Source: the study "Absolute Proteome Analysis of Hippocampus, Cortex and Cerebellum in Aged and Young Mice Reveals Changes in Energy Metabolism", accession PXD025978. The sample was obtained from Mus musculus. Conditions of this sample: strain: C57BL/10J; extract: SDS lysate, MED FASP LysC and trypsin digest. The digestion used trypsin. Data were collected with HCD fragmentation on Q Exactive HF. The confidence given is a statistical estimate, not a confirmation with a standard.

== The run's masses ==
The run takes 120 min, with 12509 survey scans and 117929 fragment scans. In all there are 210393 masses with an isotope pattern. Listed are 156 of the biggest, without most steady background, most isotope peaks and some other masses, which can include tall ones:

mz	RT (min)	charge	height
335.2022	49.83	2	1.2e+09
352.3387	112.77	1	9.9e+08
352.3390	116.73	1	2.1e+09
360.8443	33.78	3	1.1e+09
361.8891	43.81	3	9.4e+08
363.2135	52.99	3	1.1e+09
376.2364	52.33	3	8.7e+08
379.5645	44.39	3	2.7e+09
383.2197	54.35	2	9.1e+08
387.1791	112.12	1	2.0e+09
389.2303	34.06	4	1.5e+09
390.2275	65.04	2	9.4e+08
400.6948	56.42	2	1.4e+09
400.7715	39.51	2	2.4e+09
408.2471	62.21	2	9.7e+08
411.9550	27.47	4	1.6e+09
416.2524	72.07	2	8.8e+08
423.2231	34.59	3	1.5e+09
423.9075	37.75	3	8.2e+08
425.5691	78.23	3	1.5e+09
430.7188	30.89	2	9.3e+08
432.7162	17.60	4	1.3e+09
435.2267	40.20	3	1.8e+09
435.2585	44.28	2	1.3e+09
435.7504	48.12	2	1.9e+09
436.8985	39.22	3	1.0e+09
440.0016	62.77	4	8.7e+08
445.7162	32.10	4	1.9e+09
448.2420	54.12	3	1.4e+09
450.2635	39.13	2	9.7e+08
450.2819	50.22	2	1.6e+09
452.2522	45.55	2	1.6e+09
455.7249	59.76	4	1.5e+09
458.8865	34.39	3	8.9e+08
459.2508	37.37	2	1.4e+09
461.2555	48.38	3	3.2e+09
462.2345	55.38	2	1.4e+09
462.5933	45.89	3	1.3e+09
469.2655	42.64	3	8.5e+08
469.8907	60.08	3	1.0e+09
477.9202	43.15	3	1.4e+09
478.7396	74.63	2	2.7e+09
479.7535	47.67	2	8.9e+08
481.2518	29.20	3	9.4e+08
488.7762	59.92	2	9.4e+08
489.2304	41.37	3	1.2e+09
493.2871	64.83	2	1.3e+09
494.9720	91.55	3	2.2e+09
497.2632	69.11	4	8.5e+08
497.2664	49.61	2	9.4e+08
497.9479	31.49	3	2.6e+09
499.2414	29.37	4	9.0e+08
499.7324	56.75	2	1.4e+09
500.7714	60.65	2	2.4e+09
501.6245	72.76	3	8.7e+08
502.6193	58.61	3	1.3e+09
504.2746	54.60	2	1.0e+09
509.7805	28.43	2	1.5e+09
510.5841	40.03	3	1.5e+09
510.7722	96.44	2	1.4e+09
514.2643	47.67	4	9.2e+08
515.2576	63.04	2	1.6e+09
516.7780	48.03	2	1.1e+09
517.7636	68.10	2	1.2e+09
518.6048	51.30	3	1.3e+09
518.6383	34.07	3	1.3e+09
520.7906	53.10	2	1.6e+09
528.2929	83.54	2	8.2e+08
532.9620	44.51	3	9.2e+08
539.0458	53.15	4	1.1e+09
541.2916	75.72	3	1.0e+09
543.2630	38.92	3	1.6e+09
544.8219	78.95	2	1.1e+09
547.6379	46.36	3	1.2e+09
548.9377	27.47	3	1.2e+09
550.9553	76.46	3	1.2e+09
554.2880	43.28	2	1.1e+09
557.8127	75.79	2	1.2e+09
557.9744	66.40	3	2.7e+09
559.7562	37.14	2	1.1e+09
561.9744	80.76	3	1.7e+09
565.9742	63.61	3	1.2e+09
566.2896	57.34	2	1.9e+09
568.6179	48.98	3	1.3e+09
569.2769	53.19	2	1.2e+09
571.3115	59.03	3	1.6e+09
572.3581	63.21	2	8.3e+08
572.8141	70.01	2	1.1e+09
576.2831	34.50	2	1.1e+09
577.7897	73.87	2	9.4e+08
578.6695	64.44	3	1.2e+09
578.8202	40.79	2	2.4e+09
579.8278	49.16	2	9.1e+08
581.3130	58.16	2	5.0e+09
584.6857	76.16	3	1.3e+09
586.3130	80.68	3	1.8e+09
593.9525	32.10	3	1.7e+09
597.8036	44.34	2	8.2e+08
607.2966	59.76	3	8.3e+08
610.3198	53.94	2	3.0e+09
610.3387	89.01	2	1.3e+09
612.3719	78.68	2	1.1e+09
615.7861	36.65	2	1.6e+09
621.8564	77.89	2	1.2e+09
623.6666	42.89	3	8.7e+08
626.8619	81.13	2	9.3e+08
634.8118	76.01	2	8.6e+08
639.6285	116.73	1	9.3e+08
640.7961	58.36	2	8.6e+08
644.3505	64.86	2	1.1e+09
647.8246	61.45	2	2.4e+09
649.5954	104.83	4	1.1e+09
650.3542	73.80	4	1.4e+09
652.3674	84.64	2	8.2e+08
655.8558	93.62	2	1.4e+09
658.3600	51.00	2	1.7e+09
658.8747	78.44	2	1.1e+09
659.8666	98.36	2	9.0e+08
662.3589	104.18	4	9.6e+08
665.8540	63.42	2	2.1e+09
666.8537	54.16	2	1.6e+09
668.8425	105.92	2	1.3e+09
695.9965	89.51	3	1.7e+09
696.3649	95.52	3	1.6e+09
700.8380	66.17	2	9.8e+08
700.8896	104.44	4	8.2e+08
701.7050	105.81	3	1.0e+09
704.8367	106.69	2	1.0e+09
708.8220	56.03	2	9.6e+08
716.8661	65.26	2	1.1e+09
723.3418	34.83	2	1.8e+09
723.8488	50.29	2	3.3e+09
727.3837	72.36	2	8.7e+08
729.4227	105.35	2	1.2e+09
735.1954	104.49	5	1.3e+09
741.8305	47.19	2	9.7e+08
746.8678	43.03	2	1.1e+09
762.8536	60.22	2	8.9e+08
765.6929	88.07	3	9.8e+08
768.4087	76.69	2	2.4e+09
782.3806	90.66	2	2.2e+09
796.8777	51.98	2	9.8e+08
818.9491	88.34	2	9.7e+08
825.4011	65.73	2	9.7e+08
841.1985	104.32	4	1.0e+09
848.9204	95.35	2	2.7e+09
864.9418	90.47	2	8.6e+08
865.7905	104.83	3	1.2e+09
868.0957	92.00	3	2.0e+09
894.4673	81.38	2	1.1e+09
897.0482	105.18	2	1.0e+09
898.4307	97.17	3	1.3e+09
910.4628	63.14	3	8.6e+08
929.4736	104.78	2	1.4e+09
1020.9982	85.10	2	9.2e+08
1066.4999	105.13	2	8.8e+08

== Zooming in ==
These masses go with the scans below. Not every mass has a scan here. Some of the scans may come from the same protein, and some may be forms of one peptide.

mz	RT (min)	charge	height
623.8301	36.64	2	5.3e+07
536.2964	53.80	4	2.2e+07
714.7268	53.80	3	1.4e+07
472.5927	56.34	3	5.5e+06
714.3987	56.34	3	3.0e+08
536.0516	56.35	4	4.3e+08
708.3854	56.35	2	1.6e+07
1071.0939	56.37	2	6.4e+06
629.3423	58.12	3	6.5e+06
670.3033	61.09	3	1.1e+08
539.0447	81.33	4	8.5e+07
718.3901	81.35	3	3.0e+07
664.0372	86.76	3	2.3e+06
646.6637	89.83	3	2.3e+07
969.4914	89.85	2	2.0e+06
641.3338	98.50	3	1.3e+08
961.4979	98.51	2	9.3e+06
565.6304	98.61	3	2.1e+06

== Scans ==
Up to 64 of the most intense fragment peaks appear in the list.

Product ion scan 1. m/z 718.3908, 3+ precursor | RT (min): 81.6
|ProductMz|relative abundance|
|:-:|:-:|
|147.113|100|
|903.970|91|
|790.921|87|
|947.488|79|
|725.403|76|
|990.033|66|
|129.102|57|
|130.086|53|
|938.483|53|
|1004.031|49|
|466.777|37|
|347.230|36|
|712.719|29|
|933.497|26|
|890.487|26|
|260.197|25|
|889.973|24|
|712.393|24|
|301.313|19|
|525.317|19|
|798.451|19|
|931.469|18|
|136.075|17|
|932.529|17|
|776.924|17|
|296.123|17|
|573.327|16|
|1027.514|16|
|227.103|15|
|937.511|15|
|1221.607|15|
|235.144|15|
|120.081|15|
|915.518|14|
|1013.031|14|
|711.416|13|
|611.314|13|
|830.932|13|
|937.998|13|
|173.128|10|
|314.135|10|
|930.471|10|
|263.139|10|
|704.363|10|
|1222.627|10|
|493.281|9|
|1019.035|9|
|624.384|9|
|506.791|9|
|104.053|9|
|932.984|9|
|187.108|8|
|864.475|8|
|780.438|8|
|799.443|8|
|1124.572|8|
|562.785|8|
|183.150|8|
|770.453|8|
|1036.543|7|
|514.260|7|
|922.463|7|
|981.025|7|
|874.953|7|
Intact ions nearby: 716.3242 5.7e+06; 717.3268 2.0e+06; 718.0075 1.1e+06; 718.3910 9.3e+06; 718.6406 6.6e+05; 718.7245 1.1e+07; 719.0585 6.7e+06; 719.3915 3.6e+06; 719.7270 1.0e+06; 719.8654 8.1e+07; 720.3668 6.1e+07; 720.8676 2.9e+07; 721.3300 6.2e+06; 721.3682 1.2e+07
Putative peptide: VYFRLPRPPPPEMPESLK (firm, 99%)
Assignments: 147.113 is y_1, 903.970 is b_15 2+, 790.921 is b_13 2+, 947.488 is b_16 2+, 725.403 is b_12 2+, 129.102 is y_1-H2O, 130.086 is y_1-NH3, 938.483 is b_16-H2O 2+, 1004.031 is b_17 2+, 466.777 is b_7 2+, 347.230 is y_3, 712.719 is precursor-NH3 3+, 260.197 is y_2, 712.393 is precursor-H2O 3+, 136.075 is Y immonium, 296.123 is internal PES-H2O, 573.327 is y_5, 1027.514 is y_9, 227.103 is internal PE, 937.511 is y_16-NH3 2+, 1221.607 is y_11, 235.144 is a_2, 120.081 is F immonium, 915.518 is b_7-NH3, 611.314 is y_11 2+, 830.932 is b_14-NH3 2+, 314.135 is internal PES, 930.471 is y_8, 263.139 is b_2, 704.363 is y_6, 1019.035 is y_17-NH3 2+, 506.791 is b_8-NH3 2+, 104.053 is M immonium, 1124.572 is y_10, 562.785 is y_10 2+, 514.260 is y_9 2+

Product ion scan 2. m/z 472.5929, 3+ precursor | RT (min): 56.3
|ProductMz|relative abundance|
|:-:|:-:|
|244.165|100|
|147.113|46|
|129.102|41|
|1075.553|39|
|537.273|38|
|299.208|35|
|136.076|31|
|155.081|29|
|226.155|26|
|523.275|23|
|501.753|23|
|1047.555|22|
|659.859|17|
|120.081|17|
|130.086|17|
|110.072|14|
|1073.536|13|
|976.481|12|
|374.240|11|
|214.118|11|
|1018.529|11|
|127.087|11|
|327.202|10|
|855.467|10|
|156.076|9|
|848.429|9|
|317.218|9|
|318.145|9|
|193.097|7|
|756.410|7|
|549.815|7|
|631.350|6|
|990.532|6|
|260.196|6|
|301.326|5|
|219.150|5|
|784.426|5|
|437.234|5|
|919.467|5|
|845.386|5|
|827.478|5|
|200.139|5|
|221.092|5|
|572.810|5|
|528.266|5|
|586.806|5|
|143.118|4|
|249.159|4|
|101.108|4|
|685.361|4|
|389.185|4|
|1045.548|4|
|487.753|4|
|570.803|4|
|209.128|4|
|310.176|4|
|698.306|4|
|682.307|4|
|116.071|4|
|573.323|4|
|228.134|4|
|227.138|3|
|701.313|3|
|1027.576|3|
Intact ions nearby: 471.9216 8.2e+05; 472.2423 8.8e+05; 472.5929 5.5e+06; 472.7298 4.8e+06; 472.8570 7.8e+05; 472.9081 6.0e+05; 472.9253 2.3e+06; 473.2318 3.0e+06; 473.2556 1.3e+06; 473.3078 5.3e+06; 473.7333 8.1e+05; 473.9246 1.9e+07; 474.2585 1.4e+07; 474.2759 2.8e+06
Putative peptide: PGYANTLREAVPK (firm, 99%)
Assignments: 244.165 is y_2, 147.113 is y_1, 129.102 is y_1-H2O, 537.273 is b_10 2+, 136.076 is Y immonium, 155.081 is b_2, 226.155 is y_2-H2O, 501.753 is b_9 2+, 659.859 is y_12 2+, 130.086 is y_1-NH3, 1073.536 is b_10, 127.087 is a_2, 318.145 is b_3, 193.097 is internal GY-CO, 549.815 is y_10 2+, 631.350 is y_11 2+, 437.234 is b_8 2+, 221.092 is internal GY, 528.266 is b_10-H2O 2+, 586.806 is b_11 2+, 101.108 is K immonium, 389.185 is b_4, 1045.548 is a_10, 227.138 is y_2-NH3

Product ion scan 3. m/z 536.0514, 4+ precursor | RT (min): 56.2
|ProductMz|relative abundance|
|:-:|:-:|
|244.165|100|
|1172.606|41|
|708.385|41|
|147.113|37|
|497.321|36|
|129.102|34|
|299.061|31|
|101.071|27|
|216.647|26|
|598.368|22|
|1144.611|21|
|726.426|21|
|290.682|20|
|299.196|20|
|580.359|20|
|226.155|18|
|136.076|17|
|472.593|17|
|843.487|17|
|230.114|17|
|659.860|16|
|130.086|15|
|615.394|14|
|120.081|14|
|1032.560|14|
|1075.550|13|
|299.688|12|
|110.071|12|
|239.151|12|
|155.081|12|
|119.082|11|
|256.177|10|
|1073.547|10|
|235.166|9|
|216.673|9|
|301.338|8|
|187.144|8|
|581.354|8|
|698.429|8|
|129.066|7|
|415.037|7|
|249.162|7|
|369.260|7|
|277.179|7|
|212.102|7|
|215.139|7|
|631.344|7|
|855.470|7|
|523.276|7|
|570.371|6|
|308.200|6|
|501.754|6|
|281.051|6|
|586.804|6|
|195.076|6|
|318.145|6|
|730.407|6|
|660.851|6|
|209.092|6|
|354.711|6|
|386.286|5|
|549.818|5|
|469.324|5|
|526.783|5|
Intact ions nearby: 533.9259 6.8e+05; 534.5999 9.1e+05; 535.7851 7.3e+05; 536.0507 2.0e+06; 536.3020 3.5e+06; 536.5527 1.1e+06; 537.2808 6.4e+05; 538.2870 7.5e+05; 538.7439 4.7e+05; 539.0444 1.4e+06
Against scan 2, the neutral mass is about 725.42 Da heavier. The two peak together, so the shorter may have broken off the longer in the ion source. Shared peaks include that scan's y_1, y_2, y_10 2+, y_11 2+ and y_12 2+.
Putative peptide: VRIQTQPGYANTLREAVPK (firm, 99%)
Assignments: 244.165 is y_2, 708.385 is y_13 2+, 147.113 is y_1, 497.321 is b_4, 129.102 is y_1-H2O, 101.071 is Q immonium, 598.368 is b_5, 726.426 is b_6, 290.682 is b_5-H2O 2+, 580.359 is b_5-H2O, 226.155 is y_2-H2O, 136.076 is Y immonium, 472.593 is y_13 3+, 230.114 is internal QT, 659.860 is y_12 2+, 130.086 is y_1-NH3, 120.081 is b_2-NH3 2+, 299.688 is b_5 2+, 239.151 is b_2-NH3, 155.081 is internal PG, 256.177 is b_2, 187.144 is internal TL-CO, 698.429 is a_6, 249.162 is b_4 2+, 369.260 is b_3, 212.102 is internal QT-H2O, 215.139 is internal TL, 631.344 is y_11 2+, 570.371 is a_5, 318.145 is internal PGY, 354.711 is b_6-H2O 2+, 549.818 is y_10 2+, 469.324 is a_4

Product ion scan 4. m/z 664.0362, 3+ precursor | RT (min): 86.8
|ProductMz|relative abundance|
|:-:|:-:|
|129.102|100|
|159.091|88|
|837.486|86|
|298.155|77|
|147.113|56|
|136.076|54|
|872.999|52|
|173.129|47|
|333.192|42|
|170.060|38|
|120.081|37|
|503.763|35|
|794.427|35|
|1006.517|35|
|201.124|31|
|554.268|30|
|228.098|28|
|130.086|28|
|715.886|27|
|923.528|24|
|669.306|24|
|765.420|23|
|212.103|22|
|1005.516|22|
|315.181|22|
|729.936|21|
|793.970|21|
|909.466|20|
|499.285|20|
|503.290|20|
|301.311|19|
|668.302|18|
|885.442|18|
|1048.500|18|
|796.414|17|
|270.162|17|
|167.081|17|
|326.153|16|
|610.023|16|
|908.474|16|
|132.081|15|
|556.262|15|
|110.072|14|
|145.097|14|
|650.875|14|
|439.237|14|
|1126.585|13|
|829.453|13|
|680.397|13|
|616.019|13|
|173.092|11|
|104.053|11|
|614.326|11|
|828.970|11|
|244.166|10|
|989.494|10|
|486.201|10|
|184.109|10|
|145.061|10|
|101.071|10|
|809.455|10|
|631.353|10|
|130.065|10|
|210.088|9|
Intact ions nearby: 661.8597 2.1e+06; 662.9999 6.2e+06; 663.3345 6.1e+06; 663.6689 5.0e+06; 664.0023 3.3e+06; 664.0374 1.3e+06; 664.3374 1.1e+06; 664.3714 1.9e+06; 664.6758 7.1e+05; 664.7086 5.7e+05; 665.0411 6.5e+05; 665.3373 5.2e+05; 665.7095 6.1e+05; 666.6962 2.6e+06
Putative peptide: GSTASQVLQRLGFRGVWK (good, 90%)
Assignments: 129.102 is y_1-H2O, 159.091 is W immonium, 837.486 is y_14 2+, 147.113 is y_1, 872.999 is y_15 2+, 333.192 is y_2, 120.081 is F immonium, 228.098 is b_3-H2O, 130.086 is y_1-NH3, 923.528 is y_16 2+, 315.181 is y_2-H2O, 729.936 is y_12 2+, 793.970 is y_13 2+, 829.453 is b_16 2+, 680.397 is y_11 2+, 616.019 is y_16 3+, 828.970 is y_14-NH3 2+, 145.061 is b_2, 101.071 is Q immonium

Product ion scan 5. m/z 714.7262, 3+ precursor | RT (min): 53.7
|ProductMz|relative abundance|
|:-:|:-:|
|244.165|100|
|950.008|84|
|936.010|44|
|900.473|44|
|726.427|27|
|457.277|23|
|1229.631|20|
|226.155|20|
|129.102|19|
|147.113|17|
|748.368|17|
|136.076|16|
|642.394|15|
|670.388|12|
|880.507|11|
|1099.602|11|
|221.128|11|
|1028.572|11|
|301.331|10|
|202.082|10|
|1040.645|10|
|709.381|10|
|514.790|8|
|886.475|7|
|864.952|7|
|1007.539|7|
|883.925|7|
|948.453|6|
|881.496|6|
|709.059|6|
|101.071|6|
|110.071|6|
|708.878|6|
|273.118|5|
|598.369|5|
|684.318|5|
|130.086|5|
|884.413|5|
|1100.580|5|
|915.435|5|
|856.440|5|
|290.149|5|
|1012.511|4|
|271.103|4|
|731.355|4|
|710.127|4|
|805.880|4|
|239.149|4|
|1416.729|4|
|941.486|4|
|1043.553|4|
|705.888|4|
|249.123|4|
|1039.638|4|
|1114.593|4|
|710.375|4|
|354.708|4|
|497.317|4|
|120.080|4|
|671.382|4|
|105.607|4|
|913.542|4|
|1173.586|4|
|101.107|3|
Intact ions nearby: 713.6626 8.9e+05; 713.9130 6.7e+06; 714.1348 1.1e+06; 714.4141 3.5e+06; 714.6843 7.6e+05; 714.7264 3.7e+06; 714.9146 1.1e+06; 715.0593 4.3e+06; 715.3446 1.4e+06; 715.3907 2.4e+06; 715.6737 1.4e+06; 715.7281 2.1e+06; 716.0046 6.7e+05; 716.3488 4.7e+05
Relative to scan 3, this peptide measures about 0.98 Da heavier. The peaks in common include scan 3's b_4, b_5, b_6, y_1 and y_2. Shifted by that mass, divided by the ion's charge: scan 3's y_13 2+ to 708.878.
Putative peptide: VRIQTQPGYAN[+0.9840]TLREAVPK (firm, 99%)
Assignments: 244.165 is y_2, 950.008 is b_17 2+, 900.473 is b_16 2+, 726.427 is b_6, 457.277 is y_8 2+, 1229.631 is b_11, 226.155 is y_2-H2O, 129.102 is y_1-H2O, 147.113 is y_1, 136.076 is Y immonium, 880.507 is b_8, 1099.602 is y_10, 1028.572 is y_9, 514.790 is y_9 2+, 864.952 is b_15 2+, 709.059 is precursor-NH3 3+, 101.071 is Q immonium, 708.878 is y_13 2+, 598.369 is b_5, 130.086 is y_1-NH3, 856.440 is b_15-NH3 2+, 239.149 is b_2-NH3, 1416.729 is y_13, 941.486 is b_17-NH3 2+, 1043.553 is b_9, 1114.593 is b_10, 354.708 is b_6-H2O 2+, 497.317 is b_4, 120.080 is b_2-NH3 2+, 913.542 is y_8, 101.107 is K immonium

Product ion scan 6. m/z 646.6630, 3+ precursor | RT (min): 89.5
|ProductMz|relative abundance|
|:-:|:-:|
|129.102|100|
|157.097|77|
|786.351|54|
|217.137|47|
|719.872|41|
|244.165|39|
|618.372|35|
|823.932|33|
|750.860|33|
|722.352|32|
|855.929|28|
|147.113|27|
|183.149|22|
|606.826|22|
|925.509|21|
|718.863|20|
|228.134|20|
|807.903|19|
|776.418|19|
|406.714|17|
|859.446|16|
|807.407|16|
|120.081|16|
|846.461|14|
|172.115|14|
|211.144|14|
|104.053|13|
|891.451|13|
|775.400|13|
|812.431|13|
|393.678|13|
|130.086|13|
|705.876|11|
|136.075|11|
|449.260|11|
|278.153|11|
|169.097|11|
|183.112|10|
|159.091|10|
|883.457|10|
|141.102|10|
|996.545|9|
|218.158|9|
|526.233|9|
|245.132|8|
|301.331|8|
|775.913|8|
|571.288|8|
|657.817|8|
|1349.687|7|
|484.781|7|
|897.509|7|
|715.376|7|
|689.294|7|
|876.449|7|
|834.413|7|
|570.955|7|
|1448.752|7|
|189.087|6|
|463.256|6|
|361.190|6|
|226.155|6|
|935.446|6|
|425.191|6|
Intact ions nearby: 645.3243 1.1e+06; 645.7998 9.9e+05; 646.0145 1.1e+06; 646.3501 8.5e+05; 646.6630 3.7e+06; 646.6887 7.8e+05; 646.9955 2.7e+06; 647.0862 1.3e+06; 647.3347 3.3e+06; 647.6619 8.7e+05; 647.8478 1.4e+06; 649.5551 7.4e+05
Putative peptide: GVAPLWMRQIPYTM[+15.9949]MK (good, 95%); GVAPLWMRQIPYTMM[+15.9949]K (speculative, 5%)
Assignments under the best match: 129.102 is a_2, 157.097 is b_2, 786.351 is y_6, 823.932 is y_13-CH4SO 2+, 750.860 is y_11 2+, 722.352 is y_6-CH4SO, 855.929 is y_13 2+, 147.113 is y_1, 183.149 is internal PL-CO, 718.863 is y_11-CH4SO 2+, 228.134 is b_3, 807.903 is y_12 2+ isotope, 859.446 is y_14-CH4SO 2+, 807.407 is y_12 2+, 211.144 is internal PL, 104.053 is M immonium, 891.451 is y_14 2+, 775.400 is y_12-CH4SO 2+, 393.678 is y_6 2+, 130.086 is y_1-NH3, 136.075 is Y immonium, 278.153 is y_2, 169.097 is internal AP, 159.091 is W immonium, 141.102 is internal AP-CO, 526.233 is y_4, 571.288 is y_13 3+ isotope, 657.817 is y_10 2+, 689.294 is y_5, 570.955 is y_13 3+, 361.190 is y_3-CH4SO, 425.191 is y_3

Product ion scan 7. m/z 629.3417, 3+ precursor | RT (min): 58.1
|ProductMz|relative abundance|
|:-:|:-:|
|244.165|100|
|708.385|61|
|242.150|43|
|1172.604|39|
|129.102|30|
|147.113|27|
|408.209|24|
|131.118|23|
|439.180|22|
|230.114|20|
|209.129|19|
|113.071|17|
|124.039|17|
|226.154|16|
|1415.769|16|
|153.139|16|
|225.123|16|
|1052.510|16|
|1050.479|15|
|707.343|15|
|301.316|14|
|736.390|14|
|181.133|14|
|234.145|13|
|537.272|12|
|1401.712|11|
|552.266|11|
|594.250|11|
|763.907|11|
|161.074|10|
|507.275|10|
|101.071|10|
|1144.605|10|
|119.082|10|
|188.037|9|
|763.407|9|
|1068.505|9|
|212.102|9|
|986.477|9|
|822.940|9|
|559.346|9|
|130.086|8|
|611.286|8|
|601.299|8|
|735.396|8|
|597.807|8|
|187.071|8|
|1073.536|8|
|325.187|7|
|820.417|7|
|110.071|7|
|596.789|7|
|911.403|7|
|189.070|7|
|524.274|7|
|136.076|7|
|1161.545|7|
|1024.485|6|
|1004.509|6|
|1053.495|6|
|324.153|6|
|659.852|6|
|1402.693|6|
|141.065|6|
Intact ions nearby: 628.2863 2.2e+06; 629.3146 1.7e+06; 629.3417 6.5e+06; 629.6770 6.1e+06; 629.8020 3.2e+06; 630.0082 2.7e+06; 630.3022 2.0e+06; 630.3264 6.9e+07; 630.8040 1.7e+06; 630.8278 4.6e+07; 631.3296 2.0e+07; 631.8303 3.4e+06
Compared with scan 3, this peptide measures about 255.17 Da lighter. The peaks in common include that scan's y_1, y_2, y_12 2+ and y_13 2+. Moved by the same mass: that scan's b_4 to 242.150 (b_2 here).
Putative peptide: IQTQPGYANTLREAVPK (good, 90%)
Assignments: 244.165 is y_2, 708.385 is y_13 2+, 242.150 is b_2, 129.102 is y_1-H2O, 147.113 is y_1, 226.154 is y_2-H2O, 1415.769 is y_13, 225.123 is b_2-NH3, 763.907 is y_14-NH3 2+, 101.071 is Q immonium, 763.407 is y_14-H2O 2+, 822.940 is y_15 2+, 130.086 is y_1-NH3, 325.187 is b_3-H2O, 136.076 is Y immonium, 659.852 is y_12 2+

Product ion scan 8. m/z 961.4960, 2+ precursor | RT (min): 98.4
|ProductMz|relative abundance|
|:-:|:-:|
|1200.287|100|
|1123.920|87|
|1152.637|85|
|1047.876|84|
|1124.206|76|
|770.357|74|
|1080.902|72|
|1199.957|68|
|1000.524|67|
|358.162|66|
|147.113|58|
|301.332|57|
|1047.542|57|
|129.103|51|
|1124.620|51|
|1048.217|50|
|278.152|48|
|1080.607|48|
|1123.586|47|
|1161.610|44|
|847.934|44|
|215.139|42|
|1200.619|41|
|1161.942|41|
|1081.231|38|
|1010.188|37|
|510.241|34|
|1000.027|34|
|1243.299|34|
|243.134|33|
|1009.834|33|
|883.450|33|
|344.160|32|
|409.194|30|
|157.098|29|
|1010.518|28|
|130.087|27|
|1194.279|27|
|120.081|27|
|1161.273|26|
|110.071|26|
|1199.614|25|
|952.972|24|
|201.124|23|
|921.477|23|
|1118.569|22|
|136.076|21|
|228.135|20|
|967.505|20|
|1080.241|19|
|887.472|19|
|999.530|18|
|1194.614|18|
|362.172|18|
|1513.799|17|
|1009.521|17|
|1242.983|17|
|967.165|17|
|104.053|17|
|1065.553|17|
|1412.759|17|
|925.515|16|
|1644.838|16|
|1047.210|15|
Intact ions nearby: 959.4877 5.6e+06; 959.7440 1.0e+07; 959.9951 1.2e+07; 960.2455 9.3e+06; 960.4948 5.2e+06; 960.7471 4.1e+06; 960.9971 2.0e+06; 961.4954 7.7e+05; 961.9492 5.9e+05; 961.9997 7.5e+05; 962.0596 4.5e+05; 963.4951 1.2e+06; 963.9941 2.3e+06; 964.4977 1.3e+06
Compared with scan 6, the neutral mass is about 15.99 Da lighter. Shared peaks include scan 6's b_2, b_3, y_1 and y_2. Moved by the same mass, divided by the ion's charge: that scan's y_3 to 409.194, y_4 to 510.241, y_6 to 770.357, y_13 2+ to 847.934.
Putative peptide: GVAPLWMRQIPYTMMK (firm, 99%)
Assignments: 1152.637 is b_10, 770.357 is y_6, 147.113 is y_1, 129.103 is a_2, 278.152 is y_2, 847.934 is y_13 2+, 510.241 is y_4, 883.450 is y_7, 344.160 is internal PYT-H2O, 409.194 is y_3, 157.098 is b_2, 130.087 is y_1-NH3, 136.076 is Y immonium, 228.135 is b_3, 362.172 is internal PYT, 1513.799 is b_13, 104.053 is M immonium, 1412.759 is b_12, 1644.838 is b_14

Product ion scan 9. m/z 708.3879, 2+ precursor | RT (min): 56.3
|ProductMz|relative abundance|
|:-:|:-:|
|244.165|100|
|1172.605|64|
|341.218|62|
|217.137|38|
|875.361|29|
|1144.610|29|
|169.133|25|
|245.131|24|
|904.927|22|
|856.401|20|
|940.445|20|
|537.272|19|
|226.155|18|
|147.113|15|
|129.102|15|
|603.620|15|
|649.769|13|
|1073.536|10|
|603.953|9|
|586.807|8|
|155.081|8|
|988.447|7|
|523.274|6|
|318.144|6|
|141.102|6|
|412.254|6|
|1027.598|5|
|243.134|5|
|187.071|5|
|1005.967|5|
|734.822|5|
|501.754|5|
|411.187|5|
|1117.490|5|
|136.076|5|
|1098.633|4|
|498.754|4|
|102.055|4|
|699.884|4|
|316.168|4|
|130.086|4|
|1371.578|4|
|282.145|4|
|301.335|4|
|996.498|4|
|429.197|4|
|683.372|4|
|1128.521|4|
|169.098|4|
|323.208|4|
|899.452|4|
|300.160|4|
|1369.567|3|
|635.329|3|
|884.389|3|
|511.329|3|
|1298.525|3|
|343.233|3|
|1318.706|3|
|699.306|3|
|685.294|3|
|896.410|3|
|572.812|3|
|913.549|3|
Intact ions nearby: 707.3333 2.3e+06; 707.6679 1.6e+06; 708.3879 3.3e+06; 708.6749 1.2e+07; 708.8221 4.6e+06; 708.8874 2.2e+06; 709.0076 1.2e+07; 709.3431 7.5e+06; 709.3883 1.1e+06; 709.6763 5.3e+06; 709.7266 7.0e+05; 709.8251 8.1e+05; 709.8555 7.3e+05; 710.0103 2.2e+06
The same neutral mass as scan 2, in a different charge state and at about the same time. Recurring here: that scan's b_2, b_3, b_9 2+, b_10, b_10 2+, b_11 2+, y_1 and y_2.
Putative peptide: PGYANTLREAVPK (firm, 99%)
Assignments: 244.165 is y_2, 1172.605 is b_11, 1144.610 is a_11, 537.272 is b_10 2+, 226.155 is y_2-H2O, 147.113 is y_1, 129.102 is y_1-H2O, 1073.536 is b_10, 586.807 is b_11 2+, 155.081 is b_2, 318.144 is b_3, 1027.598 is y_9, 501.754 is b_9 2+, 136.076 is Y immonium, 1098.633 is y_10, 102.055 is E immonium, 130.086 is y_1-NH3, 635.329 is b_12 2+, 343.233 is y_3, 1318.706 is y_12, 913.549 is y_8

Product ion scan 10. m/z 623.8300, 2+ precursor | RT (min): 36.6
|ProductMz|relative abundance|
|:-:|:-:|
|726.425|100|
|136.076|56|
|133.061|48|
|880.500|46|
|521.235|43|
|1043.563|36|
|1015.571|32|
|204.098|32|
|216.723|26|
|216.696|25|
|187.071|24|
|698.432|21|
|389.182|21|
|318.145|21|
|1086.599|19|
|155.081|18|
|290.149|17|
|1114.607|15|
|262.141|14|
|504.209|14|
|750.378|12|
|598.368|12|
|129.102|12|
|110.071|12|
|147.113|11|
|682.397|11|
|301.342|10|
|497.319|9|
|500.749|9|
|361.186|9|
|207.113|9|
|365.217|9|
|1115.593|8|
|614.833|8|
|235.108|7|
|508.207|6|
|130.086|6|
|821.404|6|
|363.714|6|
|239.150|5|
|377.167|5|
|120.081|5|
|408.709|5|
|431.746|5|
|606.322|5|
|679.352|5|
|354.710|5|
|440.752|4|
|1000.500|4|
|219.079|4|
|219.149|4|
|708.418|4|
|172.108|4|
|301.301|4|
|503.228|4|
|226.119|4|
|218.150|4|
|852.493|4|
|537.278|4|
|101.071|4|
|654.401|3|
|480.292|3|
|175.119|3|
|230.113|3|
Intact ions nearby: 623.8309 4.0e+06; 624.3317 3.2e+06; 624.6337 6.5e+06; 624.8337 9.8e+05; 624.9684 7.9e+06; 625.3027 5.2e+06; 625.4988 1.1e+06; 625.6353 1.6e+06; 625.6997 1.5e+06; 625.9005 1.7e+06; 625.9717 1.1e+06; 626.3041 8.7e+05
Relative to scan 3, the neutral mass is about 894.53 Da lighter. Recurring here: that scan's b_4, b_5 and b_6.
Putative peptide: VRIQTQPGYAN (firm, 99%)
Assignments: 726.425 is b_6, 136.076 is Y immonium, 133.061 is y_1, 880.500 is b_8, 521.235 is y_5, 1043.563 is b_9, 1015.571 is a_9, 204.098 is y_2, 187.071 is y_2-NH3, 698.432 is a_6, 389.182 is internal PGYA, 318.145 is internal PGY, 1086.599 is a_10, 155.081 is internal PG, 1114.607 is b_10, 504.209 is y_5-NH3, 598.368 is b_5, 497.319 is b_4, 207.113 is internal YA-CO, 235.108 is internal YA, 363.714 is b_6 2+, 239.150 is b_2-NH3, 431.746 is b_8-H2O 2+, 354.710 is b_6-H2O 2+, 440.752 is b_8 2+, 708.418 is b_6-H2O, 226.119 is internal QP, 101.071 is Q immonium, 480.292 is b_4-NH3, 230.113 is internal QT

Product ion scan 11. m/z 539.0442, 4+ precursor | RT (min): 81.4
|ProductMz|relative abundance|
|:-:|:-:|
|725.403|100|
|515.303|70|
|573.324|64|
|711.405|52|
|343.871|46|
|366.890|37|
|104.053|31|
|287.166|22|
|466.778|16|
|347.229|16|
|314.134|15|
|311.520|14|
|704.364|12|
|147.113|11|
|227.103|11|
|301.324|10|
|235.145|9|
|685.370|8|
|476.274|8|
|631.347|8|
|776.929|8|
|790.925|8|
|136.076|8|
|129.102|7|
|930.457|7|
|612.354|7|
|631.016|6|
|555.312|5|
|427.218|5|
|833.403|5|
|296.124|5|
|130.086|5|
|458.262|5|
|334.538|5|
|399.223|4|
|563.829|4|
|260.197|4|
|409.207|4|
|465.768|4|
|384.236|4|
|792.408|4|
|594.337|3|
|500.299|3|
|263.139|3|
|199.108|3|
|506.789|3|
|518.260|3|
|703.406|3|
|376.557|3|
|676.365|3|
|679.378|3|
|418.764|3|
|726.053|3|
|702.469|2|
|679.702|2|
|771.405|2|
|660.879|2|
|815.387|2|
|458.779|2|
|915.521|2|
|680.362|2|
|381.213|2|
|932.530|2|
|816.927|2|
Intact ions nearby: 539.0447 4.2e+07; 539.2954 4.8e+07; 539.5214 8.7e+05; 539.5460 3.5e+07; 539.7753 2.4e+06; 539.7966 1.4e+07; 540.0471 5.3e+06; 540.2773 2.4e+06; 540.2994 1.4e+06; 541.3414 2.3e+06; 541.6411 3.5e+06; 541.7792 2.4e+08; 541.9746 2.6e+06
The same neutral mass as scan 1, at another charge and at about the same time. Recurring here: that scan's b_12 2+, b_13 2+, y_1, y_2, y_3, y_5, y_6 and y_8.
Putative peptide: VYFRLPRPPPPEMPESLK (firm, 99%)
Assignments: 725.403 is b_12 2+, 515.303 is b_8 2+, 573.324 is y_5, 343.871 is b_8 3+, 104.053 is M immonium, 287.166 is y_5 2+, 466.778 is b_7 2+, 347.229 is y_3, 314.134 is internal PES, 311.520 is b_7 3+, 704.364 is y_6, 147.113 is y_1, 227.103 is internal PE, 235.145 is a_2, 685.370 is y_17 3+, 476.274 is y_4, 631.347 is y_16 3+ isotope, 790.925 is b_13 2+, 136.076 is Y immonium, 129.102 is y_1-H2O, 930.457 is y_8, 612.354 is b_10 2+, 631.016 is y_16 3+, 555.312 is y_5-H2O, 427.218 is internal PESL, 833.403 is y_7, 296.124 is internal PES-H2O, 130.086 is y_1-NH3, 458.262 is y_4-H2O, 563.829 is b_9 2+, 260.197 is y_2, 263.139 is b_2, 199.108 is internal PE-CO, 506.789 is b_8-NH3 2+, 518.260 is internal PPPPE, 660.879 is b_11 2+, 915.521 is b_7-NH3, 680.362 is y_12-H2O 2+

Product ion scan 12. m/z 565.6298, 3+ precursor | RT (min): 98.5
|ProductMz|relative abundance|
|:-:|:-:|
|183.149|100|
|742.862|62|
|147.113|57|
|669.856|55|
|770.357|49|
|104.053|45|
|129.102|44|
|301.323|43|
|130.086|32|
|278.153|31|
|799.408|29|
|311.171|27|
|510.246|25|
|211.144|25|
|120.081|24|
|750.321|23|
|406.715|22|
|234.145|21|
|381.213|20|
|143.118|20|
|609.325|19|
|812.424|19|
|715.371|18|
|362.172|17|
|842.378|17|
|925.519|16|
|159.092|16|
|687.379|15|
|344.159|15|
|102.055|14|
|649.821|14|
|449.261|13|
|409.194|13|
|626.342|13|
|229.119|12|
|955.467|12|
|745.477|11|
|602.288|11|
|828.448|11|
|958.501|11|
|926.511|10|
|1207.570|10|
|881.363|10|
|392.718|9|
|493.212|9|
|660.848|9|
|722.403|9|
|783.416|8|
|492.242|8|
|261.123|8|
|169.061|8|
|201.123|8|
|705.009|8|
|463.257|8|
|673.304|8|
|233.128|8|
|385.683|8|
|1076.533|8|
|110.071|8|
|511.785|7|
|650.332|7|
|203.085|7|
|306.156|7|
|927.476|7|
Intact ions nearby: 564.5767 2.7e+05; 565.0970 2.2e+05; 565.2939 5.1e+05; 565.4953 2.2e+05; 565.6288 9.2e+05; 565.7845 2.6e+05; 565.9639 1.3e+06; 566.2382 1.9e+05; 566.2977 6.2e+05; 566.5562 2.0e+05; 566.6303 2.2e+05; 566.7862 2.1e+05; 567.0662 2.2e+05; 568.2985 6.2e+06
Against scan 8, this peptide measures about 227.11 Da lighter. Shared peaks include that scan's y_1, y_2, y_3, y_4 and y_6.
Putative peptide: PLWMRQIPYTMMK (good, 90%)
Assignments: 183.149 is a_2, 742.862 is y_11 2+, 147.113 is y_1, 770.357 is y_6, 104.053 is M immonium, 129.102 is y_1-H2O, 130.086 is y_1-NH3, 278.153 is y_2, 799.408 is y_12 2+, 510.246 is y_4, 211.144 is b_2, 406.715 is b_6 2+, 812.424 is b_6, 362.172 is internal PYT, 159.092 is W immonium, 344.159 is internal PYT-H2O, 649.821 is y_10 2+, 409.194 is y_3, 602.288 is internal WMRQ, 493.212 is y_4-NH3, 261.123 is y_2-NH3, 463.257 is b_7 2+, 673.304 is y_5, 385.683 is y_6 2+, 511.785 is b_8 2+

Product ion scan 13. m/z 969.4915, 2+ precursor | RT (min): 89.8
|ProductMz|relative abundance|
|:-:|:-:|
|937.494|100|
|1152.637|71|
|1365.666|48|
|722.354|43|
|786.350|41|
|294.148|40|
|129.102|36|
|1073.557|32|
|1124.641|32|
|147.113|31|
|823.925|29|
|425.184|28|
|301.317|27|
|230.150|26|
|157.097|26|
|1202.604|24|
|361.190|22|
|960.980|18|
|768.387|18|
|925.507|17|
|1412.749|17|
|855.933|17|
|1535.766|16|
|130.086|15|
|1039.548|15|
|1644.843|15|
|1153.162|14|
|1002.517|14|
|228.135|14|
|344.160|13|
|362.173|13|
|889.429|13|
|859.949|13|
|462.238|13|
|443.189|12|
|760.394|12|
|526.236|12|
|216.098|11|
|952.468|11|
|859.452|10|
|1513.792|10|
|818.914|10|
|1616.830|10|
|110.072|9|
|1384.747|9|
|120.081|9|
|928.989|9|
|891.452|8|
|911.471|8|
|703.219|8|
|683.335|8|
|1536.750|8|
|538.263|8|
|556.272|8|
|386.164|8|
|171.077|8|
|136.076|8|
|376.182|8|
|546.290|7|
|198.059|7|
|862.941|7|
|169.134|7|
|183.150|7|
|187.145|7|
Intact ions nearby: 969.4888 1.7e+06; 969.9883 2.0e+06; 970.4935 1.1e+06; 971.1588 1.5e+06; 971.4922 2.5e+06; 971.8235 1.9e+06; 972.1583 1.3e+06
Same neutral mass as scan 6, at another charge and at about the same time. A modification may sit on another residue here, which would move the fragments between the two sites. Recurring here: that scan's b_2, b_3, y_1, y_3, y_4, y_6, y_13 2+ and y_14 2+.
Putative peptide: GVAPLWMRQIPYTMM[+15.9949]K (firm, 98%)
Assignments: 937.494 is precursor-CH4SO 2+, 1152.637 is b_10, 722.354 is y_6-CH4SO, 786.350 is y_6, 294.148 is y_2, 129.102 is a_2, 1124.641 is a_10, 147.113 is y_1, 823.925 is y_13-CH4SO 2+, 425.184 is y_3, 230.150 is y_2-CH4SO, 157.097 is b_2, 361.190 is y_3-CH4SO, 960.980 is precursor-NH3 2+, 1412.749 is b_12, 855.933 is y_13 2+, 130.086 is y_1-NH3, 1039.548 is b_9, 1644.843 is b_14, 228.135 is b_3, 344.160 is internal PYT-H2O, 362.173 is internal PYT, 859.949 is y_14-CH4SO 2+ isotope, 462.238 is y_4-CH4SO, 526.236 is y_4, 859.452 is y_14-CH4SO 2+, 1513.792 is b_13, 1384.747 is a_12, 891.452 is y_14 2+, 136.076 is Y immonium

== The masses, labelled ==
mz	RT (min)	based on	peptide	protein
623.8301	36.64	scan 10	VRIQTQPGYAN	Slc25a3
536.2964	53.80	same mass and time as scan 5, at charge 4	VRIQTQPGYAN[+0.9840]TLREAVPK	Slc25a3
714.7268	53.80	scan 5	VRIQTQPGYAN[+0.9840]TLREAVPK	Slc25a3
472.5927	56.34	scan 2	PGYANTLREAVPK	Slc25a3
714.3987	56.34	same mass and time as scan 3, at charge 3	VRIQTQPGYANTLREAVPK	Slc25a3
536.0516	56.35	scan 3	VRIQTQPGYANTLREAVPK	Slc25a3
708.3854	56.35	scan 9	PGYANTLREAVPK	Slc25a3
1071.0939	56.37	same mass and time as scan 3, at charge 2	VRIQTQPGYANTLREAVPK	Slc25a3
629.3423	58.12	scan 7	IQTQPGYANTLREAVPK	Slc25a3
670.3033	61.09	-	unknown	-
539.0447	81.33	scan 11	VYFRLPRPPPPEMPESLK	Slc25a3
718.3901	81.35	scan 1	VYFRLPRPPPPEMPESLK	Slc25a3
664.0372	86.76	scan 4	GSTASQVLQRLGFRGVWK	Slc25a3
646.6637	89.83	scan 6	GVAPLWMRQIPYTM[+15.9949]MK (site uncertain)	Slc25a3
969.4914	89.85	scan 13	GVAPLWMRQIPYTMM[+15.9949]K	Slc25a3
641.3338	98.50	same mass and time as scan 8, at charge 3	GVAPLWMRQIPYTMMK	Slc25a3
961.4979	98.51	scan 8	GVAPLWMRQIPYTMMK	Slc25a3
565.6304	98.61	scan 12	PLWMRQIPYTMMK	Slc25a3

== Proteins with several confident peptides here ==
- Scans 1, 2, 3, 4, 5, 6, 7, 8, 9, 10, 11, 12 and 13: 8 peptides of Solute carrier family 25 member 3 (Slc25a3, Q8VEM8). These scans cover residues 183-201, 214-229, 291-308 and 333-350 of its 357 residues.